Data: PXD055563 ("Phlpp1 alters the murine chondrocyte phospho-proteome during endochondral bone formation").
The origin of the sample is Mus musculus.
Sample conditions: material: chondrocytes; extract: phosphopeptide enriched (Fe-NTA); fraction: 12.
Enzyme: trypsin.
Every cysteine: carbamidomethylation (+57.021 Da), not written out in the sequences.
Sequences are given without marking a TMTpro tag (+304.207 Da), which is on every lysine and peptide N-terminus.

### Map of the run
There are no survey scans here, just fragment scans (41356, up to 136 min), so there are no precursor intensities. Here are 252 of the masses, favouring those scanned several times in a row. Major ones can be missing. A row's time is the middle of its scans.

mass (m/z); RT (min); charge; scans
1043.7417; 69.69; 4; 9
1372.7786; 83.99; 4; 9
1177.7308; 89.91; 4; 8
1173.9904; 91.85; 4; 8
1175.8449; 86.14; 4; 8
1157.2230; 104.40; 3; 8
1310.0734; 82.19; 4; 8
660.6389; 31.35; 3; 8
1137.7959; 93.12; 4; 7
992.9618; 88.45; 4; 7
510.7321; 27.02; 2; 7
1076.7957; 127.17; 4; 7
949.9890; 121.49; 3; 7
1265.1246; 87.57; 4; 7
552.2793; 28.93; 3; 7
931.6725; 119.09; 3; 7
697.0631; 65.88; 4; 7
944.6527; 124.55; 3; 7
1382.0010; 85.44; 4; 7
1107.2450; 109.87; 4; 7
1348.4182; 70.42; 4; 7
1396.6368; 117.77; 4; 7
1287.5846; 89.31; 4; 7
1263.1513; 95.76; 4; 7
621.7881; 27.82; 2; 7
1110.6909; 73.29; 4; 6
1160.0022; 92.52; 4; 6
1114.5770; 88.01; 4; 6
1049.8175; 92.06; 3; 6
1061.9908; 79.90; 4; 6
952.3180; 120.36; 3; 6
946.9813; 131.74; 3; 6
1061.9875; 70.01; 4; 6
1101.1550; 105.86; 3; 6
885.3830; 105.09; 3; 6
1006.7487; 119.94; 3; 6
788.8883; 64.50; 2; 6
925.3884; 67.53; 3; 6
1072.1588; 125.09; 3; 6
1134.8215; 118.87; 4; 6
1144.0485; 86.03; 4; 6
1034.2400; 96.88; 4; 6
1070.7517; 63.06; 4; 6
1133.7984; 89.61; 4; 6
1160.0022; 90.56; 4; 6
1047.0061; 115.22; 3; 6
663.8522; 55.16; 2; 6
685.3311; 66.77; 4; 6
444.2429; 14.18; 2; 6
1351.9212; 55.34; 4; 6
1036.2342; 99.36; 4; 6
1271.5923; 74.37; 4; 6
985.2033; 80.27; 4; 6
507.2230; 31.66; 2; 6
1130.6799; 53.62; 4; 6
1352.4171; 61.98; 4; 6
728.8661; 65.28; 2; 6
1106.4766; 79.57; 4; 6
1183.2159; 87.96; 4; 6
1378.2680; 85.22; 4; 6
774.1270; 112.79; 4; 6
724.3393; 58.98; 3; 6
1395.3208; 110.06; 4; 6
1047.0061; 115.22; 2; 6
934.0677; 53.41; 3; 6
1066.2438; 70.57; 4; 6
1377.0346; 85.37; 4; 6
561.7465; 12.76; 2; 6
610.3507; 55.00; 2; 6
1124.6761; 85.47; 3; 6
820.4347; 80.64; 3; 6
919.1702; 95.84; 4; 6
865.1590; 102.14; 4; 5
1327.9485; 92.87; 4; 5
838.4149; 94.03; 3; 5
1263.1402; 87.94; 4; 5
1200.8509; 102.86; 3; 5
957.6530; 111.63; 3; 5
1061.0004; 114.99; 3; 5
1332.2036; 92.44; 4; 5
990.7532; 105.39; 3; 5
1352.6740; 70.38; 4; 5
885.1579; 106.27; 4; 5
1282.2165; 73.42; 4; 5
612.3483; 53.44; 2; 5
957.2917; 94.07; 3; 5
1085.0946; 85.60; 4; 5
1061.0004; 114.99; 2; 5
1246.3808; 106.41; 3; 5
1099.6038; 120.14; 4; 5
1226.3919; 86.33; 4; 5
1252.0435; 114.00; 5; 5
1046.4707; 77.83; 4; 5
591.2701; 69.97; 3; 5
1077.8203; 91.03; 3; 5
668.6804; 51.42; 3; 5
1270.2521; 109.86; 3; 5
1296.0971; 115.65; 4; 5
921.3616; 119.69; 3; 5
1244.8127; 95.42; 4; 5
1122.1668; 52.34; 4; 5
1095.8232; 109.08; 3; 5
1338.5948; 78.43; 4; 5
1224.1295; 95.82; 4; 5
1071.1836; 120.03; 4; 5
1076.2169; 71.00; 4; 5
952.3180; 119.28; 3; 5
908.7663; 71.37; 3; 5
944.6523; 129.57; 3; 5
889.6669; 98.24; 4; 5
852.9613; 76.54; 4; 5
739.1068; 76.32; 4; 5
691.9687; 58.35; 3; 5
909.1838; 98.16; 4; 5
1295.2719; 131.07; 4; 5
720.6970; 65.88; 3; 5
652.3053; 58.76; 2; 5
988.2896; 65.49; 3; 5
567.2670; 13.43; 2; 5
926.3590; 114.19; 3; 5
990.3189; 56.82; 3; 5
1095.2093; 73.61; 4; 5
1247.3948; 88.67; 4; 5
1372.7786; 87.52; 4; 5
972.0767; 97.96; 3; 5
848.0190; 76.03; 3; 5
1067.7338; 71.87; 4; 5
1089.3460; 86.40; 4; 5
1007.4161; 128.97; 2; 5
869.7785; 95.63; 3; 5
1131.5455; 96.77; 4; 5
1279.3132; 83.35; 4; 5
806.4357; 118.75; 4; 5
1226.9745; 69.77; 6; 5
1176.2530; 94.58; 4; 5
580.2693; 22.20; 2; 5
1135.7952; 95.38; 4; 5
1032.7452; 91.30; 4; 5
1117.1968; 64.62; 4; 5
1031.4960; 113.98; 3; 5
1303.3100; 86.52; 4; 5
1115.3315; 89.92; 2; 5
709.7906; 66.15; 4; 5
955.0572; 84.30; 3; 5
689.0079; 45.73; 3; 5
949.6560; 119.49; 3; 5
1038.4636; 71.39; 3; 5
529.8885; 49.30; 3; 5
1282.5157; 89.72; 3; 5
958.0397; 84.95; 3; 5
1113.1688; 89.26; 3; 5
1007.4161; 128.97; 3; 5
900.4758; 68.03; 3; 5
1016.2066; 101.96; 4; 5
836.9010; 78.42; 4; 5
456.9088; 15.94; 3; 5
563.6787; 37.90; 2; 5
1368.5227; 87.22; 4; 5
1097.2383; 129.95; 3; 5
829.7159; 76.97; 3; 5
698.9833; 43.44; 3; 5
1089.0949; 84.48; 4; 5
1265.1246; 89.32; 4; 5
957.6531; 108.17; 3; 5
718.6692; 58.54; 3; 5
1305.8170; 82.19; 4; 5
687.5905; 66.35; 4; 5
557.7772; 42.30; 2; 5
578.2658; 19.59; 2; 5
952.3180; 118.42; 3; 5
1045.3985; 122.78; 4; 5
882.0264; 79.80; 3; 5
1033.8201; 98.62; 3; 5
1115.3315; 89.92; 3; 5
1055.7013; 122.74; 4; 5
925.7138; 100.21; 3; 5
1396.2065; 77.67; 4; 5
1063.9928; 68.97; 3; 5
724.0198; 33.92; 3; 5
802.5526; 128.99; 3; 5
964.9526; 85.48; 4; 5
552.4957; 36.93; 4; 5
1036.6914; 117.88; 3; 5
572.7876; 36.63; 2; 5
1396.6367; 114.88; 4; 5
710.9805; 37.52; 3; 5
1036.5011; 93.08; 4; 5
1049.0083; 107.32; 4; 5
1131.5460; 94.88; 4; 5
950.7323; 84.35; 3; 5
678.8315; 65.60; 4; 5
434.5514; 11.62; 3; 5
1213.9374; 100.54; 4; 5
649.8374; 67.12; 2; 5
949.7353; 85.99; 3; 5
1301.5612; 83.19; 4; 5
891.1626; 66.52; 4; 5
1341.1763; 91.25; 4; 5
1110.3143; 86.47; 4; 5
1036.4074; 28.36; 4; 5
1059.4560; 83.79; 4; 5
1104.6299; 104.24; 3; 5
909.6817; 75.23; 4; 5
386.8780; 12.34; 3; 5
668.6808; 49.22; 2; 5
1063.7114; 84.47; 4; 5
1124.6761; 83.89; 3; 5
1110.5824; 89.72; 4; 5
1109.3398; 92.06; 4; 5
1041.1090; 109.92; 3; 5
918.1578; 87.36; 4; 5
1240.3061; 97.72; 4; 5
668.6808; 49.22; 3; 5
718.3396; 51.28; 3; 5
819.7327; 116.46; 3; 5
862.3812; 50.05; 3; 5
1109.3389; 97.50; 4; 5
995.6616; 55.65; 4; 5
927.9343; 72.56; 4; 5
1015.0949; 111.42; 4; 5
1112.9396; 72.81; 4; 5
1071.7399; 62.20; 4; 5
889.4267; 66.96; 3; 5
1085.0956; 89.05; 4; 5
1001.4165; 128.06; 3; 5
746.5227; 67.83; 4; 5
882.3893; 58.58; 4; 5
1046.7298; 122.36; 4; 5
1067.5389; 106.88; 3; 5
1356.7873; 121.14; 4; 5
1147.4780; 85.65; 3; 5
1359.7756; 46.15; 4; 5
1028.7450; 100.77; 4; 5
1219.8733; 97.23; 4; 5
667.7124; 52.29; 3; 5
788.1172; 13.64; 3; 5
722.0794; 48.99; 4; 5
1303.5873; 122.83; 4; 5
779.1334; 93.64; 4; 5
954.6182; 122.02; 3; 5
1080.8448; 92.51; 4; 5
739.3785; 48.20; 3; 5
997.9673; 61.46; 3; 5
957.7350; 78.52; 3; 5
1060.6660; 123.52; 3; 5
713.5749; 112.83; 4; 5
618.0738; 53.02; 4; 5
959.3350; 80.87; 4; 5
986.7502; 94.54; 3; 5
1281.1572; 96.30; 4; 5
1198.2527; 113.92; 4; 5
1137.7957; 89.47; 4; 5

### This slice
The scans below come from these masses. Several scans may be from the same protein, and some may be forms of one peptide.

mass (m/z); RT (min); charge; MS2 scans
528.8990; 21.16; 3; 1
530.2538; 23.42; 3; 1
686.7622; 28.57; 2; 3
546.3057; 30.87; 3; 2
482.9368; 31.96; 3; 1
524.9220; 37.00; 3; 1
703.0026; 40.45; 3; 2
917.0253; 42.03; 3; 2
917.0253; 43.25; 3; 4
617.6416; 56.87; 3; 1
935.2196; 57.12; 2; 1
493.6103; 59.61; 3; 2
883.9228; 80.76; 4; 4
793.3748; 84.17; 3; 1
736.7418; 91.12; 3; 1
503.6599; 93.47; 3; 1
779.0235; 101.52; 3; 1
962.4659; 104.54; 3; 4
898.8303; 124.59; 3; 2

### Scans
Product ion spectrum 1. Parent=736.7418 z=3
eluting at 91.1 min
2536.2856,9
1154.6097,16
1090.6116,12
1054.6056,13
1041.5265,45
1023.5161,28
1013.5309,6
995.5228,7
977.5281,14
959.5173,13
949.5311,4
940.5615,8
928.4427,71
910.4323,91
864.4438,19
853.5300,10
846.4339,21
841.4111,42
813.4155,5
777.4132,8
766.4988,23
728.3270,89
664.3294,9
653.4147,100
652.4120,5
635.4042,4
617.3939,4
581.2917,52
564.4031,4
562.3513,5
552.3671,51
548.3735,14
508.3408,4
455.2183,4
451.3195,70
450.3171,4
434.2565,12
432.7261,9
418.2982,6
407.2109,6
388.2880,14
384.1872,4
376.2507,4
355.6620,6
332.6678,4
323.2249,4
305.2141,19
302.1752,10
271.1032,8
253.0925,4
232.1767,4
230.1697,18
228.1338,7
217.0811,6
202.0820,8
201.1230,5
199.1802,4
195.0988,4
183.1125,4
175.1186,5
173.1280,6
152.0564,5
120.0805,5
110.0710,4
Assignment: EM(ox)M(ox)LSIINSSITTK
Confidence: 0.99
Annotated peaks: [(451.3195, "y1"), (552.3671, "y2"), (653.4147, "y3"), (766.4988, "y4"), (853.5300, "y5"), (940.5615, "y6"), (1054.6056, "y7"), (434.2565, "b1"), (581.2917, "b2"), (728.3270, "b3"), (841.4111, "b4"), (928.4427, "b5"), (1041.5265, "b6"), (1154.6097, "b7"), (635.4042, "y3-H2O"), (664.3294, "b3-CH4SO"), (777.4132, "b4-CH4SO"), (864.4438, "b5-CH4SO"), (910.4323, "b5-H2O"), (977.5281, "b6-CH4SO"), (1023.5161, "b6-H2O"), (1090.6116, "b7-CH4SO"), (813.4155, "a4"), (1013.5309, "a6"), (173.1280, "int. LS-CO"), (183.1125, "int. LS-H2O"), (201.1230, "int. LS"), (202.0820, "int. NS"), (228.1338, "int. IN"), (305.2141, "tag ion")]

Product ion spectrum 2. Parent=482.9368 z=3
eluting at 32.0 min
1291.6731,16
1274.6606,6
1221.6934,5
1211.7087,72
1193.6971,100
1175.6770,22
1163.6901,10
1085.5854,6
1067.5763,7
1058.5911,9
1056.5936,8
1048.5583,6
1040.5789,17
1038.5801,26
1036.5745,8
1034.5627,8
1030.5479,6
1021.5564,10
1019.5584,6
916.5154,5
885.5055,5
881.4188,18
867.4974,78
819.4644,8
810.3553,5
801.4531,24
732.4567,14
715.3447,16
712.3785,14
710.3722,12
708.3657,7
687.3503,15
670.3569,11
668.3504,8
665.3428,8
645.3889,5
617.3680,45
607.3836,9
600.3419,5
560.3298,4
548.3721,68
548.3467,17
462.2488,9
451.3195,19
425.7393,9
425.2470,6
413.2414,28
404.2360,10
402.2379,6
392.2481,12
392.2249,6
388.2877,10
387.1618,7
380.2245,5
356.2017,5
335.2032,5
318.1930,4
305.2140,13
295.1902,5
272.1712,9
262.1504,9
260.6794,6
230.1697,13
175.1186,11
Assignment: SRS(ph)PSPK
Confidence: 0.95
Annotated peaks: [(451.3195, "y1"), (548.3721, "y2"), (732.4567, "y4"), (392.2481, "b1"), (548.3467, "b2"), (715.3447, "b3"), (617.3680, "b3-H3PO4"), (801.4531, "b5-H3PO4"), (881.4188, "b5-H2O"), (687.3503, "a3"), (305.2140, "tag ion")]

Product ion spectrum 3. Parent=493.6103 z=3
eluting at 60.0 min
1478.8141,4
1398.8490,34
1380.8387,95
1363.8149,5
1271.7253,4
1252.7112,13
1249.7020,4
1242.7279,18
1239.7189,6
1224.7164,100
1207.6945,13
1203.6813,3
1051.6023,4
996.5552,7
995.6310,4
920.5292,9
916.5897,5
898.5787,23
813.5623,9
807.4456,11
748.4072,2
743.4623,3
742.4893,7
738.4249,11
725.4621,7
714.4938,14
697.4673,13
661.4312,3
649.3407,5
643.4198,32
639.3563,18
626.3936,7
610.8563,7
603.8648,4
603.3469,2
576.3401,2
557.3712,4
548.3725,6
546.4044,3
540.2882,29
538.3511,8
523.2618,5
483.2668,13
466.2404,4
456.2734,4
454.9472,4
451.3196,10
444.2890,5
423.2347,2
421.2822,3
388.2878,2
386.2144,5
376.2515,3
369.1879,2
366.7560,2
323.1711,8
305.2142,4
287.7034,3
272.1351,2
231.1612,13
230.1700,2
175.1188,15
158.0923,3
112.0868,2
Assignment: RLS(ph)VVGPPNR
Confidence: 0.99
Annotated peaks: [(175.1188, "y1"), (386.2144, "y3"), (483.2668, "y4"), (540.2882, "y5"), (639.3563, "y6"), (738.4249, "y7"), (231.1612, "b1(2+)"), (287.7034, "b2(2+)"), (996.5552, "b6"), (158.0923, "y1-NH3"), (272.1351, "y2-NH3"), (369.1879, "y3-NH3"), (466.2404, "y4-NH3"), (523.2618, "y5-NH3"), (807.4456, "y8-H3PO4"), (920.5292, "y9-H3PO4"), (557.3712, "b2-NH3"), (643.4198, "b3-H3PO4"), (742.4893, "b4-H3PO4"), (421.2822, "b5-H3PO4(2+)"), (898.5787, "b6-H3PO4"), (995.6310, "b7-H3PO4"), (603.8648, "b9-H3PO4(2+)"), (546.4044, "a2"), (1478.8141, "precursor"), (112.0868, "immonium R-NH3"), (305.2142, "tag ion")]

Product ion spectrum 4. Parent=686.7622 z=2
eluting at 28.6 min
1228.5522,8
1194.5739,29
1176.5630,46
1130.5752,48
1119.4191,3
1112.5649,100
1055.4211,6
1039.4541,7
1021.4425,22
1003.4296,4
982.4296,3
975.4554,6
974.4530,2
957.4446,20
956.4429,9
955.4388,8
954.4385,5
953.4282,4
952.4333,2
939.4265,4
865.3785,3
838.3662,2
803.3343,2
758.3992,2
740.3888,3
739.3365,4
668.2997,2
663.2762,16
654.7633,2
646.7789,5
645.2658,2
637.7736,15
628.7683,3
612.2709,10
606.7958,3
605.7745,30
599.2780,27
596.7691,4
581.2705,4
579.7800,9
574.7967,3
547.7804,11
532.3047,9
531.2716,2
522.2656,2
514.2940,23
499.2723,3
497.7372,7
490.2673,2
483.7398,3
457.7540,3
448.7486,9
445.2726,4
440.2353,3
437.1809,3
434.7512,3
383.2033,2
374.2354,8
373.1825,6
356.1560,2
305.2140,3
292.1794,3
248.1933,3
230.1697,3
Assignment: S(ph)AS(ph)PERM(ox)D
Confidence: 0.90
Annotated peaks: [(437.1809, "y3"), (663.2762, "y5"), (373.1825, "y3-CH4SO"), (599.2780, "y5-CH4SO"), (645.2658, "y5-H2O"), (803.3343, "y7-H3PO4"), (445.2726, "b2-H3PO4"), (612.2709, "b3-H3PO4"), (838.3662, "b5-H3PO4"), (497.7372, "b6-H3PO4(2+)"), (637.7736, "precursor-H3PO4(2+)"), (654.7633, "precursor-CH4SO(2+)"), (305.2140, "tag ion")]

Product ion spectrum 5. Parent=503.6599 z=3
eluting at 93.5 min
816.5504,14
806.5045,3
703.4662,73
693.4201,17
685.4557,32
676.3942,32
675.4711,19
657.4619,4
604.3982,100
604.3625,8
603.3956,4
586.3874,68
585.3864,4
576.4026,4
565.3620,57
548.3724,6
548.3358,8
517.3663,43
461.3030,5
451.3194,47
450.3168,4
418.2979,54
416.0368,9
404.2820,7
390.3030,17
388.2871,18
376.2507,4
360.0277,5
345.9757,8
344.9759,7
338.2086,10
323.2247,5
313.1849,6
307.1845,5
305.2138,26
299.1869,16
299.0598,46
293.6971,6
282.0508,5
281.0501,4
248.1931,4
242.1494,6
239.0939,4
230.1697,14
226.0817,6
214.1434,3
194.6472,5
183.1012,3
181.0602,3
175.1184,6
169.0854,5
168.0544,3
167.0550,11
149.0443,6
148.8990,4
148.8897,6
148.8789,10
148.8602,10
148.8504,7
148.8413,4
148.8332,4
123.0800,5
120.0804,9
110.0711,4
Assignment: LVSVLQNK
Confidence: 0.99
Annotated peaks: [(451.3194, "y1"), (565.3620, "y2"), (693.4201, "y3"), (806.5045, "y4"), (418.2979, "b1"), (517.3663, "b2"), (604.3982, "b3"), (703.4662, "b4"), (816.5504, "b5"), (548.3358, "y2-NH3"), (676.3942, "y3-NH3"), (586.3874, "b3-H2O"), (685.4557, "b4-H2O"), (390.3030, "a1"), (576.4026, "a3"), (675.4711, "a4"), (242.1494, "int. LQ"), (305.2138, "tag ion")]

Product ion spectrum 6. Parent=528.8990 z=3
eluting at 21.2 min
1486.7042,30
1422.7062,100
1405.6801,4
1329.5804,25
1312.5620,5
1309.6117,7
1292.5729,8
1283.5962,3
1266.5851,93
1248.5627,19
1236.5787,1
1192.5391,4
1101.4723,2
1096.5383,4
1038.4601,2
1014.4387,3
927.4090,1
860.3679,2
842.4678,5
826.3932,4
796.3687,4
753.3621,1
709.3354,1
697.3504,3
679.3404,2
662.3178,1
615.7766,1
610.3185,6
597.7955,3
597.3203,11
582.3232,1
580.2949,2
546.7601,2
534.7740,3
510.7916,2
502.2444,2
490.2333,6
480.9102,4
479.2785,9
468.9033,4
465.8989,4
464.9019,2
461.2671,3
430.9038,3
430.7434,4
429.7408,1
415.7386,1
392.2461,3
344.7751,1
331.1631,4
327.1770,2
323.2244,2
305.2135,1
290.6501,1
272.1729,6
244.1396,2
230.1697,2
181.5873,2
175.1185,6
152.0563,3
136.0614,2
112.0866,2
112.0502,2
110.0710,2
Assignment: SSMSENRM(ox)S(ph)R
Confidence: 0.90
Annotated peaks: [(175.1185, "y1"), (392.2461, "b1"), (479.2785, "b2"), (610.3185, "b3"), (697.3504, "b4"), (826.3932, "b5"), (1096.5383, "b7"), (244.1396, "y2-H3PO4"), (331.1631, "y5-H3PO4(2+)"), (461.2671, "b2-H2O"), (679.3404, "b4-H2O"), (582.3232, "a3"), (112.0866, "immonium R-NH3"), (305.2135, "tag ion")]

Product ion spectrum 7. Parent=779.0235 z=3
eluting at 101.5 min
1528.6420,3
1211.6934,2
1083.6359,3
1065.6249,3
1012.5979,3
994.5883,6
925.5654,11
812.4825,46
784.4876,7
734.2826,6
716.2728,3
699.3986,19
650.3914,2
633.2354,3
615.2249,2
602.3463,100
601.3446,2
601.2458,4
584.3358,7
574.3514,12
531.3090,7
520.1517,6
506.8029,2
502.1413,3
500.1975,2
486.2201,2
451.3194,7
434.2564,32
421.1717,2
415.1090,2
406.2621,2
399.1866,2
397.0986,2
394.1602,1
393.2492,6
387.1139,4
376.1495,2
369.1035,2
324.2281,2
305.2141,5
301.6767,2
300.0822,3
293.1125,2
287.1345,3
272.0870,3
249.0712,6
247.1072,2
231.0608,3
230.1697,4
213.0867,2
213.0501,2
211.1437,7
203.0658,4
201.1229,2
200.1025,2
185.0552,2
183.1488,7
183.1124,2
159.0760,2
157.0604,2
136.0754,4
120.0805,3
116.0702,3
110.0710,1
Assignment: EPAPLLSAQYETLS(ph)DSDD
Confidence: 0.55
Next best: EPAPLLSAQYETLSDS(ph)DD - 0.35; EPAPLLSAQYET(ph)LSDSDD - 0.05
The peaks do not settle the modification site.
Annotated peaks under the best match: [(249.0712, "y2"), (434.2564, "b1"), (531.3090, "b2"), (602.3463, "b3"), (699.3986, "b4"), (812.4825, "b5"), (925.5654, "b6"), (1012.5979, "b7"), (1083.6359, "b8"), (1211.6934, "b9"), (231.0608, "y2-H2O"), (520.1517, "y5-H3PO4"), (633.2354, "y6-H3PO4"), (734.2826, "y7-H3PO4"), (584.3358, "b3-H2O"), (994.5883, "b7-H2O"), (1065.6249, "b8-H2O"), (406.2621, "a1"), (574.3514, "a3"), (784.4876, "a5"), (159.0760, "int. SA"), (183.1124, "int. LS-H2O"), (183.1488, "int. PL-CO"), (185.0552, "int. DS-H2O"), (200.1025, "int. AQ"), (201.1229, "int. LS"), (203.0658, "int. DS"), (211.1437, "int. PL"), (287.1345, "int. SAQ"), (293.1125, "int. YE"), (324.2281, "int. PLL"), (376.1495, "int. YET-H2O"), (394.1602, "int. YET"), (421.1717, "int. QYE"), (136.0754, "immonium Y"), (305.2141, "tag ion")]

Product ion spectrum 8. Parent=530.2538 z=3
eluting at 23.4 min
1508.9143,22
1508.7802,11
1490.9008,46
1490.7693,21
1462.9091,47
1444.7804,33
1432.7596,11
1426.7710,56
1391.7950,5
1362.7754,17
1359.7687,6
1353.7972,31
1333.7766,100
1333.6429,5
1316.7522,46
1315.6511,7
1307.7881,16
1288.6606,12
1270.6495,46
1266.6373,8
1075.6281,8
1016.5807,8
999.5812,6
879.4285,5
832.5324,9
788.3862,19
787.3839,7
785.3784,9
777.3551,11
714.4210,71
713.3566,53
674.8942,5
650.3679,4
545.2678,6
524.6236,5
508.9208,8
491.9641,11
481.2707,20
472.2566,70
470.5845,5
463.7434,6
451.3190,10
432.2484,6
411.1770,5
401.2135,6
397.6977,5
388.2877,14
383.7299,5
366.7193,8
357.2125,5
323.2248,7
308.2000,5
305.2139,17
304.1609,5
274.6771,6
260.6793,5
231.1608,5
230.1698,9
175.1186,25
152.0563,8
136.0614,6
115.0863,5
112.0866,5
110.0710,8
Assignment: RSPS(ph)PAAM(ox)SER
Confidence: 0.55
Next best: RSPSPAAM(ox)S(ph)ER - 0.25; RS(ph)PSPAAM(ox)SER - 0.05
The peaks do not settle the modification site.
Annotated peaks under the best match: [(175.1186, "y1"), (304.1609, "y2"), (777.3551, "y7"), (231.1608, "b1(2+)"), (274.6771, "b2(2+)"), (545.2678, "y5-CH4SO"), (713.3566, "y7-CH4SO"), (714.4210, "b4-H3PO4"), (397.6977, "b4-H2O(2+)"), (508.9208, "precursor-CH4SO(3+)"), (112.0866, "immonium R-NH3"), (305.2139, "tag ion")]

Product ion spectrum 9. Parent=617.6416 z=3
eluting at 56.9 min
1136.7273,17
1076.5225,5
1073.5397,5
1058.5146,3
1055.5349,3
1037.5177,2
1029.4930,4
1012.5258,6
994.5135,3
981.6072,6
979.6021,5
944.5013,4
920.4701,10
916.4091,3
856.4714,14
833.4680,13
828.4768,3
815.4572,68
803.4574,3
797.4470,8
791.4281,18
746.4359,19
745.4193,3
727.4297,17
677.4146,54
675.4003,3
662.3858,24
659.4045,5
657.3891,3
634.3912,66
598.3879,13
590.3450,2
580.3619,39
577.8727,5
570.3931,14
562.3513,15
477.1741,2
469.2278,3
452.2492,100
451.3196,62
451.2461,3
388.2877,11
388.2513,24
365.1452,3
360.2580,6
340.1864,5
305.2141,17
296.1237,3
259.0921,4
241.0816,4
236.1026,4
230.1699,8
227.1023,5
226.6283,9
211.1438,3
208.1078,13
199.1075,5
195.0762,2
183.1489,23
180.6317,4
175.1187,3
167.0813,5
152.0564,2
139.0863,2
Assignment: M(ox)PIEESS(ph)PEK
Confidence: 0.90
Next best: M(ox)PIEES(ph)SPEK - 0.05
The peaks do not settle the modification site.
Annotated peaks under the best match: [(451.3196, "y1"), (580.3619, "y2"), (677.4146, "y3"), (452.2492, "b1"), (662.3858, "b3"), (791.4281, "b4"), (920.4701, "b5"), (562.3513, "y2-H2O"), (659.4045, "y3-H2O"), (746.4359, "y4-H3PO4"), (833.4680, "y5-H3PO4"), (598.3879, "b3-CH4SO"), (727.4297, "b4-CH4SO"), (856.4714, "b5-CH4SO"), (1076.5225, "b7-H3PO4"), (634.3912, "a3"), (183.1489, "int. PI-CO"), (199.1075, "int. PE-CO"), (211.1438, "int. PI"), (227.1023, "int. PE"), (241.0816, "int. EE-H2O"), (259.0921, "int. EE"), (340.1864, "int. PIE"), (469.2278, "int. PIEE"), (305.2141, "tag ion")]

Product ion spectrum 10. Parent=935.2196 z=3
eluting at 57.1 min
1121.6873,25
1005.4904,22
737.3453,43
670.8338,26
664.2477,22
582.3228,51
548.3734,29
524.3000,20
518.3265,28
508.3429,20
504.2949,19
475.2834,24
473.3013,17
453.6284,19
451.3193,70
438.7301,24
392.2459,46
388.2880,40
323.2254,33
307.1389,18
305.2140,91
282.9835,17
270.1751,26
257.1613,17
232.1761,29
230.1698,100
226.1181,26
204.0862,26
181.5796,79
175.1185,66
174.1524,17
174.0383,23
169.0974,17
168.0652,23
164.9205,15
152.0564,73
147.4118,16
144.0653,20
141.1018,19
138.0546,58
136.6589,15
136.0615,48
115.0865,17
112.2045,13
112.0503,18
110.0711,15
Assignment: unassigned

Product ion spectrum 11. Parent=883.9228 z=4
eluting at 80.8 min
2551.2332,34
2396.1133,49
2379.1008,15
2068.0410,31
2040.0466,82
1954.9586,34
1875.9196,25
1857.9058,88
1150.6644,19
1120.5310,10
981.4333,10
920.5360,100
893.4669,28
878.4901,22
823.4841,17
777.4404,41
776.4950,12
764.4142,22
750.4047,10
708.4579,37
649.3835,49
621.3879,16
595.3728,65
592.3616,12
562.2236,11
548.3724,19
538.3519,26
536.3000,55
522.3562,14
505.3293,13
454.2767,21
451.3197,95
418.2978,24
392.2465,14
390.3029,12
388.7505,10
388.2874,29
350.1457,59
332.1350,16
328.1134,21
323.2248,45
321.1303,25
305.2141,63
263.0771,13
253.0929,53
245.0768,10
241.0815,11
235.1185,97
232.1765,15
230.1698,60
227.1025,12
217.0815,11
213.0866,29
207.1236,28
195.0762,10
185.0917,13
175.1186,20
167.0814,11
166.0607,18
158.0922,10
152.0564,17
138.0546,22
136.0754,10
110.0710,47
Assignment: SSGLQTPECLS(ph)REGS(ph)PIPHDPDLGSK
Confidence: 0.75
Next best: SSGLQT(ph)PECLSREGS(ph)PIPHDPDLGSK - 0.10
The peaks do not settle the modification site.
Annotated peaks under the best match: [(451.3197, "y1"), (538.3519, "y2"), (595.3728, "y3"), (708.4579, "y4"), (823.4841, "y5"), (920.5360, "y6"), (392.2465, "b1"), (536.3000, "b3"), (649.3835, "b4"), (777.4404, "b5"), (878.4901, "b6"), (621.3879, "a4"), (328.1134, "int. DPD"), (350.1457, "int. PHD"), (562.2236, "int. PHDPD"), (110.0710, "immonium H"), (305.2141, "tag ion")]

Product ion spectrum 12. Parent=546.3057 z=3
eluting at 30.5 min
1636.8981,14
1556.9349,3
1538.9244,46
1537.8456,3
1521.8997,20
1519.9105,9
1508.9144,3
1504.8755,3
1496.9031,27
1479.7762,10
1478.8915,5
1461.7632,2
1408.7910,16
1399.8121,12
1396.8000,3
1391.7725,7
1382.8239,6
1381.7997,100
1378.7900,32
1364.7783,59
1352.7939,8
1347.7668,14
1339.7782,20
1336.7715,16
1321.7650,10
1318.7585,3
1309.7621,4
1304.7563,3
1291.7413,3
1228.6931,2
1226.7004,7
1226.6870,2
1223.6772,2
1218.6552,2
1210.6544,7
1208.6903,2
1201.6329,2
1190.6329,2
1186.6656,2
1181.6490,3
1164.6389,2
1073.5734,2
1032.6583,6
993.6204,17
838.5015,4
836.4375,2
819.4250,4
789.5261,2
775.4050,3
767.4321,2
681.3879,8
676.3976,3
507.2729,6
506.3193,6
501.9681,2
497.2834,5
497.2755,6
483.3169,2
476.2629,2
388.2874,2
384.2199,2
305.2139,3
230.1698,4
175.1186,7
Assignment: SDRSS(ph)LKR
Confidence: 0.60
Next best: SDRS(ph)SLKR - 0.30
The peaks do not settle the modification site.
Annotated peaks under the best match: [(175.1186, "y1"), (507.2729, "b2"), (789.5261, "y4-H3PO4"), (1032.6583, "y6-H3PO4"), (819.4250, "b5-H3PO4"), (1636.8981, "precursor"), (305.2139, "tag ion")]

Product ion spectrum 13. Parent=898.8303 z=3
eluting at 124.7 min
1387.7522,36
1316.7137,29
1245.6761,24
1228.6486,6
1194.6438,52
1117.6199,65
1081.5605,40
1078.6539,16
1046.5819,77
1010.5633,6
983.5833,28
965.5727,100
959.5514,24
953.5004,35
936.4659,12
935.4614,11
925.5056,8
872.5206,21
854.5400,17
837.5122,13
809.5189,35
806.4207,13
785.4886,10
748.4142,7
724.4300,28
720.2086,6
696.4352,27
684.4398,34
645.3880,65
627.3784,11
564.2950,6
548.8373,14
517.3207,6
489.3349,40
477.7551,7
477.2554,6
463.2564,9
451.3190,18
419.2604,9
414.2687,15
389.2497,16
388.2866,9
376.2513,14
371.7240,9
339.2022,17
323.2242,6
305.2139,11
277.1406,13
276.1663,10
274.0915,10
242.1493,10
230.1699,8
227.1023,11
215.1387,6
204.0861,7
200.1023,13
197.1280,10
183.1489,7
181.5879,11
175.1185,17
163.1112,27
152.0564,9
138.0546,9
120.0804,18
Assignment: ALSS(ph)PLQLLAAQASSSTPVVITR
Confidence: 0.80
Next best: ALS(ph)SPLQLLAAQASSSTPVVITR - 0.20
The peaks do not settle the modification site.
Annotated peaks under the best match: [(175.1185, "y1"), (276.1663, "y2"), (389.2497, "y3"), (684.4398, "y6"), (785.4886, "y7"), (872.5206, "y8"), (959.5514, "y9"), (1046.5819, "y10"), (1117.6199, "y11"), (1245.6761, "y12"), (1316.7137, "y13"), (1387.7522, "y14"), (376.2513, "b1"), (489.3349, "b2"), (953.5004, "b6"), (1081.5605, "b7"), (1194.6438, "b8"), (1228.6486, "y12-NH3"), (645.3880, "b4-H3PO4"), (983.5833, "b7-H3PO4"), (925.5056, "a6"), (197.1280, "int. PV"), (200.1023, "int. AQ"), (215.1387, "int. IT"), (242.1493, "int. LQ"), (339.2022, "int. PLQ"), (305.2139, "tag ion")]

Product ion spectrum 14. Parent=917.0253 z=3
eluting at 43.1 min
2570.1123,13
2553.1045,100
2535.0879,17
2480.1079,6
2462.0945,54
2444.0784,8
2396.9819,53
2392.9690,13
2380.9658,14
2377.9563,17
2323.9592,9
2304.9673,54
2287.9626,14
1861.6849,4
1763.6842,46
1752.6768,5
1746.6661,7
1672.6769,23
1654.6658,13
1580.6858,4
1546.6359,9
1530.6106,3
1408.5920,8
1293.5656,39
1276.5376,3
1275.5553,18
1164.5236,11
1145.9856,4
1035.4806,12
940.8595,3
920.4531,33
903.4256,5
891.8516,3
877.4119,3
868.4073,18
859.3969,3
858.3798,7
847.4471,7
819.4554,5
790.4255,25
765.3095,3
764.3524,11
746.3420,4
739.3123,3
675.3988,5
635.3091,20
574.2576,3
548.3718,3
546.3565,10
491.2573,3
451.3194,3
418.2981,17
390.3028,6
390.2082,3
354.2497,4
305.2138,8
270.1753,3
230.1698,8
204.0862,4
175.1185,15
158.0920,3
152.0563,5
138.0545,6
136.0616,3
Assignment: LQEDGCS(ph)S(ph)DEEDREGSTSQR
Confidence: 0.99
Annotated peaks: [(175.1185, "y1"), (390.2082, "y3"), (491.2573, "y4"), (635.3091, "y6"), (764.3524, "y7"), (920.4531, "y8"), (1035.4806, "y9"), (1164.5236, "y10"), (1293.5656, "y11"), (1408.5920, "y12"), (418.2981, "b1"), (546.3565, "b2"), (675.3988, "b3"), (790.4255, "b4"), (847.4471, "b5"), (158.0920, "y1-NH3"), (746.3420, "y7-H2O"), (903.4256, "y8-NH3"), (574.2576, "y10-NH3(2+)"), (1275.5553, "y11-H2O"), (1276.5376, "y11-NH3"), (739.3123, "y13-H3PO4(2+)"), (390.3028, "a1"), (819.4554, "a5"), (305.2138, "tag ion")]

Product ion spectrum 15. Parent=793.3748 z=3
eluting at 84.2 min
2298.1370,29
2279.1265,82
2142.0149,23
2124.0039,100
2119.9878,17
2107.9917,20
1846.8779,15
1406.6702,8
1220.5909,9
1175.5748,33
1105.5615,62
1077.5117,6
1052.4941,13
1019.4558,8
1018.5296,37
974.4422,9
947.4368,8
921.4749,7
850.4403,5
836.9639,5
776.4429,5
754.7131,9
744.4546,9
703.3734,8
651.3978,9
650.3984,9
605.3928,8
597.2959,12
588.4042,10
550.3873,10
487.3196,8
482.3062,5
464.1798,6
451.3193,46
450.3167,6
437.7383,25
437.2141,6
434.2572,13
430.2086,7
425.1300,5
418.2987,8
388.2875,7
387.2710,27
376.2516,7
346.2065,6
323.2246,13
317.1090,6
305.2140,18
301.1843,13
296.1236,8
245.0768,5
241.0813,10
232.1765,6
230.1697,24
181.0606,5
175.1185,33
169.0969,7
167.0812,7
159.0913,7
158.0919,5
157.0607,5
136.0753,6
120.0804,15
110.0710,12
Assignment: ETRNS(ph)WDSPAFSNDVIR
Confidence: 0.95
Annotated peaks: [(175.1185, "y1"), (387.2710, "y3"), (703.3734, "y6"), (850.4403, "y7"), (921.4749, "y8"), (1018.5296, "y9"), (1105.5615, "y10"), (1220.5909, "y11"), (1406.6702, "y12"), (434.2572, "b1"), (346.2065, "b3(2+)"), (158.0919, "y1-NH3"), (1846.8779, "y16-H3PO4"), (437.7383, "b5-H3PO4(2+)"), (1175.5748, "b7-H3PO4"), (947.4368, "b14-H3PO4(2+)"), (317.1090, "int. SND"), (464.1798, "int. FSND"), (120.0804, "immonium F"), (159.0913, "immonium W"), (305.2140, "tag ion")]

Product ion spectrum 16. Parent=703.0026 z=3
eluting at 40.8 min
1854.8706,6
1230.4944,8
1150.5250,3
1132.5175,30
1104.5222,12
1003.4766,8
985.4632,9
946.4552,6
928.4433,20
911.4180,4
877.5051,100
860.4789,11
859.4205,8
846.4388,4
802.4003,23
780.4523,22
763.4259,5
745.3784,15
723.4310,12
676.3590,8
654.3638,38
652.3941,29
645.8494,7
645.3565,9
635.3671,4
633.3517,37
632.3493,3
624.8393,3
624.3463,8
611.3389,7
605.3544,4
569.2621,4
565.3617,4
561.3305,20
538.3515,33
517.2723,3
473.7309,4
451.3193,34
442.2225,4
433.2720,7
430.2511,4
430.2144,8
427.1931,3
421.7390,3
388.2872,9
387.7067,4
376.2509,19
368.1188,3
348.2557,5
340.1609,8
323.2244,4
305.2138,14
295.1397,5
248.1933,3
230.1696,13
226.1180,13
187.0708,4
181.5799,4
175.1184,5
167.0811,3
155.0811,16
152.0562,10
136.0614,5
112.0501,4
Assignment: AGQDS(ph)GGSGEPGANSK
Confidence: 0.99
Annotated peaks: [(451.3193, "y1"), (538.3515, "y2"), (652.3941, "y3"), (723.4310, "y4"), (780.4523, "y5"), (877.5051, "y6"), (376.2509, "b1"), (433.2720, "b2"), (561.3305, "b3"), (676.3590, "b4"), (1230.4944, "b10"), (635.3671, "y3-NH3"), (763.4259, "y5-NH3"), (860.4789, "y6-NH3"), (430.2511, "y6-H2O(2+)"), (745.3784, "b5-H3PO4"), (802.4003, "b6-H3PO4"), (859.4205, "b7-H3PO4"), (946.4552, "b8-H3PO4"), (1003.4766, "b9-H3PO4"), (1132.5175, "b10-H3PO4"), (348.2557, "a1"), (155.0811, "int. PG"), (187.0708, "int. GE"), (226.1180, "int. PGA"), (340.1609, "int. PGAN"), (427.1931, "int. PGANS"), (305.2138, "tag ion")]

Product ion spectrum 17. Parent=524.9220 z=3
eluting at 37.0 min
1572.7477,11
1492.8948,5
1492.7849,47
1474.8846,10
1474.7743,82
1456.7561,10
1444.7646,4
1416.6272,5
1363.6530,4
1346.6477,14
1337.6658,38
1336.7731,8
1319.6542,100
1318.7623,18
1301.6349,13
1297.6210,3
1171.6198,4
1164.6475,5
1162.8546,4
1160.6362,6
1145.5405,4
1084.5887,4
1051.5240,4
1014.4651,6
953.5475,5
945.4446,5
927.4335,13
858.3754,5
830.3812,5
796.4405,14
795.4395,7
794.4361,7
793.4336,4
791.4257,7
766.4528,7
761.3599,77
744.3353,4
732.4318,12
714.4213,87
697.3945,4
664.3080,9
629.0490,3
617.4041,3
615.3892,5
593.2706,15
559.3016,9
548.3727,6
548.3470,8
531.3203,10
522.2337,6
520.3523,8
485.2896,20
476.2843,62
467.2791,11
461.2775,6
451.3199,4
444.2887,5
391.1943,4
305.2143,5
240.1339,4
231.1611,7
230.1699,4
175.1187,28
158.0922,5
Assignment: RSPS(ph)PAAMSER
Confidence: 0.99
Annotated peaks: [(175.1187, "y1"), (391.1943, "y3"), (522.2337, "y4"), (593.2706, "y5"), (664.3080, "y6"), (761.3599, "y7"), (231.1611, "b1(2+)"), (548.3470, "b2"), (1051.5240, "b7"), (158.0922, "y1-NH3"), (744.3353, "y7-NH3"), (830.3812, "y8-H3PO4"), (927.4335, "y9-H3PO4"), (1014.4651, "y10-H3PO4"), (531.3203, "b2-NH3"), (714.4213, "b4-H3PO4"), (953.5475, "b7-H3PO4"), (1084.5887, "b8-H3PO4"), (1171.6198, "b9-H3PO4"), (520.3523, "a2"), (617.4041, "a3"), (1572.7477, "precursor"), (240.1339, "int. PAA"), (305.2143, "tag ion")]

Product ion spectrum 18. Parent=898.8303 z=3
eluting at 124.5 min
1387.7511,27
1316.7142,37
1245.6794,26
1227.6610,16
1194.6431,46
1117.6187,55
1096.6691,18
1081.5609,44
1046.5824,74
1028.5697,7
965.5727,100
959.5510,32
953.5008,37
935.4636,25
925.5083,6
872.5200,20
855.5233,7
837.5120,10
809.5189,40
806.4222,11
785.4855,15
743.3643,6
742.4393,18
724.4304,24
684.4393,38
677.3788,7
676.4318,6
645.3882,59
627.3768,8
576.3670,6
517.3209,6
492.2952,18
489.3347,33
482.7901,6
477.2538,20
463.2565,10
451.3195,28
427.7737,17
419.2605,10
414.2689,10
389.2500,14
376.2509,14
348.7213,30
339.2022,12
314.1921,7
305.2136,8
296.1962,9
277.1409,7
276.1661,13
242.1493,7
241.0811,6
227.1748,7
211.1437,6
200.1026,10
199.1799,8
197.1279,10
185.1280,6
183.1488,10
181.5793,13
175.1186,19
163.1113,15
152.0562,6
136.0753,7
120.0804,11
Assignment: ALSS(ph)PLQLLAAQASSSTPVVITR
Confidence: 0.98
Annotated peaks: [(175.1186, "y1"), (276.1661, "y2"), (389.2500, "y3"), (684.4393, "y6"), (785.4855, "y7"), (872.5200, "y8"), (959.5510, "y9"), (1046.5824, "y10"), (1117.6187, "y11"), (1245.6794, "y12"), (1316.7142, "y13"), (1387.7511, "y14"), (376.2509, "b1"), (489.3347, "b2"), (576.3670, "b3"), (743.3643, "b4"), (953.5008, "b6"), (1081.5609, "b7"), (1194.6431, "b8"), (1028.5697, "y10-H2O"), (1227.6610, "y12-H2O"), (645.3882, "b4-H3PO4"), (742.4393, "b5-H3PO4"), (855.5233, "b6-H3PO4"), (1096.6691, "b8-H3PO4"), (925.5083, "a6"), (183.1488, "int. PL-CO"), (185.1280, "int. LA"), (197.1279, "int. PV"), (199.1799, "int. LL-CO"), (200.1026, "int. AQ"), (211.1437, "int. PL"), (227.1748, "int. LL"), (242.1493, "int. LQ"), (296.1962, "int. PVV"), (339.2022, "int. PLQ"), (305.2136, "tag ion")]

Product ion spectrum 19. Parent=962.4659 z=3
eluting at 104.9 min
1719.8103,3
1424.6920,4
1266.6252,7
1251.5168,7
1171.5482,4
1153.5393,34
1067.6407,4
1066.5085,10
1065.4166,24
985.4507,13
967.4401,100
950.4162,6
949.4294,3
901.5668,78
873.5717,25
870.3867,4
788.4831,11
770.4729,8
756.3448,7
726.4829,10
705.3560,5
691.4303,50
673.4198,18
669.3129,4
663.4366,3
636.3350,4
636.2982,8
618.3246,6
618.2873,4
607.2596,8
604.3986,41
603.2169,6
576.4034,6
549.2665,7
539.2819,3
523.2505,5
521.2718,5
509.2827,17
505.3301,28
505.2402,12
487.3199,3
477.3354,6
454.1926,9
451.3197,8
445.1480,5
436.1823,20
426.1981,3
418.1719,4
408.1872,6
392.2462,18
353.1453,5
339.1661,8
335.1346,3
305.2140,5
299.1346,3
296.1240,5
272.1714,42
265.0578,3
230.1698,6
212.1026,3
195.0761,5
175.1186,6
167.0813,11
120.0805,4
Assignment: SLVSPIPS(ph)PTGTISVPNSCPAS(ph)PR
Confidence: 0.90
Next best: SLVSPIPSPT(ph)GTISVPNSCPAS(ph)PR - 0.05
The peaks do not settle the modification site.
Annotated peaks under the best match: [(175.1186, "y1"), (272.1714, "y2"), (607.2596, "y5"), (1065.4166, "y9"), (1251.5168, "y11"), (392.2462, "b1"), (505.3301, "b2"), (604.3986, "b3"), (691.4303, "b4"), (788.4831, "b5"), (901.5668, "b6"), (509.2827, "y5-H3PO4"), (669.3129, "y6-H3PO4"), (756.3448, "y7-H3PO4"), (870.3867, "y8-H3PO4"), (967.4401, "y9-H3PO4"), (1066.5085, "y10-H3PO4"), (1153.5393, "y11-H3PO4"), (1266.6252, "y12-H3PO4"), (1424.6920, "y14-H3PO4"), (487.3199, "b2-H2O"), (673.4198, "b4-H2O"), (770.4729, "b5-H2O"), (1067.6407, "b8-H3PO4"), (477.3354, "a2"), (576.4034, "a3"), (663.4366, "a4"), (873.5717, "a6"), (212.1026, "int. PN"), (265.0578, "int. PS(ph)"), (299.1346, "int. PNS"), (305.2140, "tag ion")]

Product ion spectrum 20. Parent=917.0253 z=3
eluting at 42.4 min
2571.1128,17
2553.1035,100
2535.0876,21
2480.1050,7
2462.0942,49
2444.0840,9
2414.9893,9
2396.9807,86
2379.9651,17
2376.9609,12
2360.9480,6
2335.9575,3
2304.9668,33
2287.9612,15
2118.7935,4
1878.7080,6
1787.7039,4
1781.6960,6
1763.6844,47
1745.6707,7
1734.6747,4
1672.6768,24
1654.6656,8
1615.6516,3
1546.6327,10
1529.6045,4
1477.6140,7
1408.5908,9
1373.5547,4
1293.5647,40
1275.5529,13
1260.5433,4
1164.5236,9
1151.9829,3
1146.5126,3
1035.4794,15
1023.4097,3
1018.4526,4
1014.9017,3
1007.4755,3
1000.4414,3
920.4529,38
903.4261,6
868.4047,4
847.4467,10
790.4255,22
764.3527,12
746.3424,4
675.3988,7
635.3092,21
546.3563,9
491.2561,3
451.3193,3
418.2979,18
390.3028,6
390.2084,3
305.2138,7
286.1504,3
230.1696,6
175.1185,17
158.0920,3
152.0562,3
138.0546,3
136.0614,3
Same precursor as scan 14. The peaks in common include that scan's y4, y6, y7, y8, y9, y10, y11 and y12.
Assignment: LQEDGCS(ph)S(ph)DEEDREGSTSQR
Confidence: 0.99
Annotated peaks: [(175.1185, "y1"), (390.2084, "y3"), (491.2561, "y4"), (635.3092, "y6"), (764.3527, "y7"), (920.4529, "y8"), (1035.4794, "y9"), (1164.5236, "y10"), (1293.5647, "y11"), (1408.5908, "y12"), (418.2979, "b1"), (546.3563, "b2"), (675.3988, "b3"), (790.4255, "b4"), (847.4467, "b5"), (1007.4755, "b6"), (158.0920, "y1-NH3"), (286.1504, "y2-NH3"), (746.3424, "y7-H2O"), (903.4261, "y8-NH3"), (1018.4526, "y9-NH3"), (1146.5126, "y10-H2O"), (1275.5529, "y11-H2O"), (1477.6140, "y13-H3PO4"), (390.3028, "a1"), (305.2138, "tag ion")]

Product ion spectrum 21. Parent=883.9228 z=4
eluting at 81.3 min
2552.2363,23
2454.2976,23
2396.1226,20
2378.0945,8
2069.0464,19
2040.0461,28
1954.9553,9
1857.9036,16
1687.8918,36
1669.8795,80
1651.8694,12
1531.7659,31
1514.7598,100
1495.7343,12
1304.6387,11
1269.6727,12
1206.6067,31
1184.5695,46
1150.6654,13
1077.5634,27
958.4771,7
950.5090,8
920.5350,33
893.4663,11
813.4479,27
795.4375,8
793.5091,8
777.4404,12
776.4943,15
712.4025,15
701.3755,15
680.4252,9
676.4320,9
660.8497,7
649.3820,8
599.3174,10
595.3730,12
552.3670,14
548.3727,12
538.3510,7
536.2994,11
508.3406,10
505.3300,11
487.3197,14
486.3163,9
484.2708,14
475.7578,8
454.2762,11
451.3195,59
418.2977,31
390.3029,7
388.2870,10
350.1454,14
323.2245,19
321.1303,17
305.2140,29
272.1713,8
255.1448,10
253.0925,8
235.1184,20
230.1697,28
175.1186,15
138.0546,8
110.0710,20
Assignment: SSGLQT(ph)PECLSREGS(ph)PIPHDPDLGSK
Confidence: 0.65
Next best: SSGLQT(ph)PECLS(ph)REGSPIPHDPDLGSK - 0.20; SSGLQTPECLS(ph)REGS(ph)PIPHDPDLGSK - 0.05
The peaks do not settle the modification site.
Annotated peaks under the best match: [(451.3195, "y1"), (538.3510, "y2"), (595.3730, "y3"), (920.5350, "y6"), (1269.6727, "y9"), (536.2994, "b3"), (649.3820, "b4"), (777.4404, "b5"), (110.0710, "immonium H"), (305.2140, "tag ion")]

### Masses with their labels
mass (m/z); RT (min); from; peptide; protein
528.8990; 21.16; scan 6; SSMSENRM(ox)S(ph)R; Iqsec1
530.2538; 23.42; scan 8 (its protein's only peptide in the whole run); RSPS(ph)PAAM(ox)SER (site uncertain); Vcf1 (rests on one peptide)
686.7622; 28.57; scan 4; S(ph)AS(ph)PERM(ox)D; Srsf7
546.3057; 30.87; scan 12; SDRSS(ph)LKR (site uncertain); Iqsec1
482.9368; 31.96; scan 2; SRS(ph)PSPK; Srsf7
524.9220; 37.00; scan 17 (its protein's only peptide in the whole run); RSPS(ph)PAAMSER; Vcf1 (rests on one peptide)
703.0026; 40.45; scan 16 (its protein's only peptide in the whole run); AGQDS(ph)GGSGEPGANSK; Smpd3 (rests on one peptide)
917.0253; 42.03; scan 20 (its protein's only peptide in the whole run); LQEDGCS(ph)S(ph)DEEDREGSTSQR; Dhx34 (rests on one peptide)
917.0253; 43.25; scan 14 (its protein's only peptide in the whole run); LQEDGCS(ph)S(ph)DEEDREGSTSQR; Dhx34 (rests on one peptide)
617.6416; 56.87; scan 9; M(ox)PIEESS(ph)PEK (site uncertain); Ncor1
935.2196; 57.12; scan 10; not assigned; -
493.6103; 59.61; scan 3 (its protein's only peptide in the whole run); RLS(ph)VVGPPNR; Map3k2 (rests on one peptide)
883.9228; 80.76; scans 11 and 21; SSGLQTPECLS(ph)REGS(ph)PIPHDPDLGSK (site uncertain); Foxk1
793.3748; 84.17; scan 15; ETRNS(ph)WDSPAFSNDVIR; Iqsec1
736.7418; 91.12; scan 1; EM(ox)M(ox)LSIINSSITTK; Cct3
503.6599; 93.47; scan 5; LVSVLQNK; Aars1
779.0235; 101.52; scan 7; EPAPLLSAQYETLS(ph)DSDD (site uncertain); Ncor1
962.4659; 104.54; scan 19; SLVSPIPS(ph)PTGTISVPNSCPAS(ph)PR (site uncertain); Foxk1
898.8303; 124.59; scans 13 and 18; ALSS(ph)PLQLLAAQASSSTPVVITR; Foxk1

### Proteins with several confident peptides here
- Scans 2 and 4: 2 peptides of Serine/arginine-rich splicing factor 7 (Srsf7, Q8BL97). These scans cover residues 242-248 and 260-267 of its 267 residues.
- Scans 6, 12 and 15: 3 peptides of IQ motif and SEC7 domain-containing protein 1 (Iqsec1, Q8R0S2). These scans cover residues 158-167, 394-401 and 506-522 of its 961 residues.
- Scans 7 and 9: 2 peptides of Nuclear receptor corepressor 1 (Ncor1, Q60974). These scans cover residues 1201-1210 and 2436-2453 of its 2453 residues.
- Scans 11, 13, 18, 19 and 21: 3 peptides of Forkhead box protein K1 (Foxk1, P42128). These scans cover residues 222-245, 417-442 and 627-649 of its 719 residues.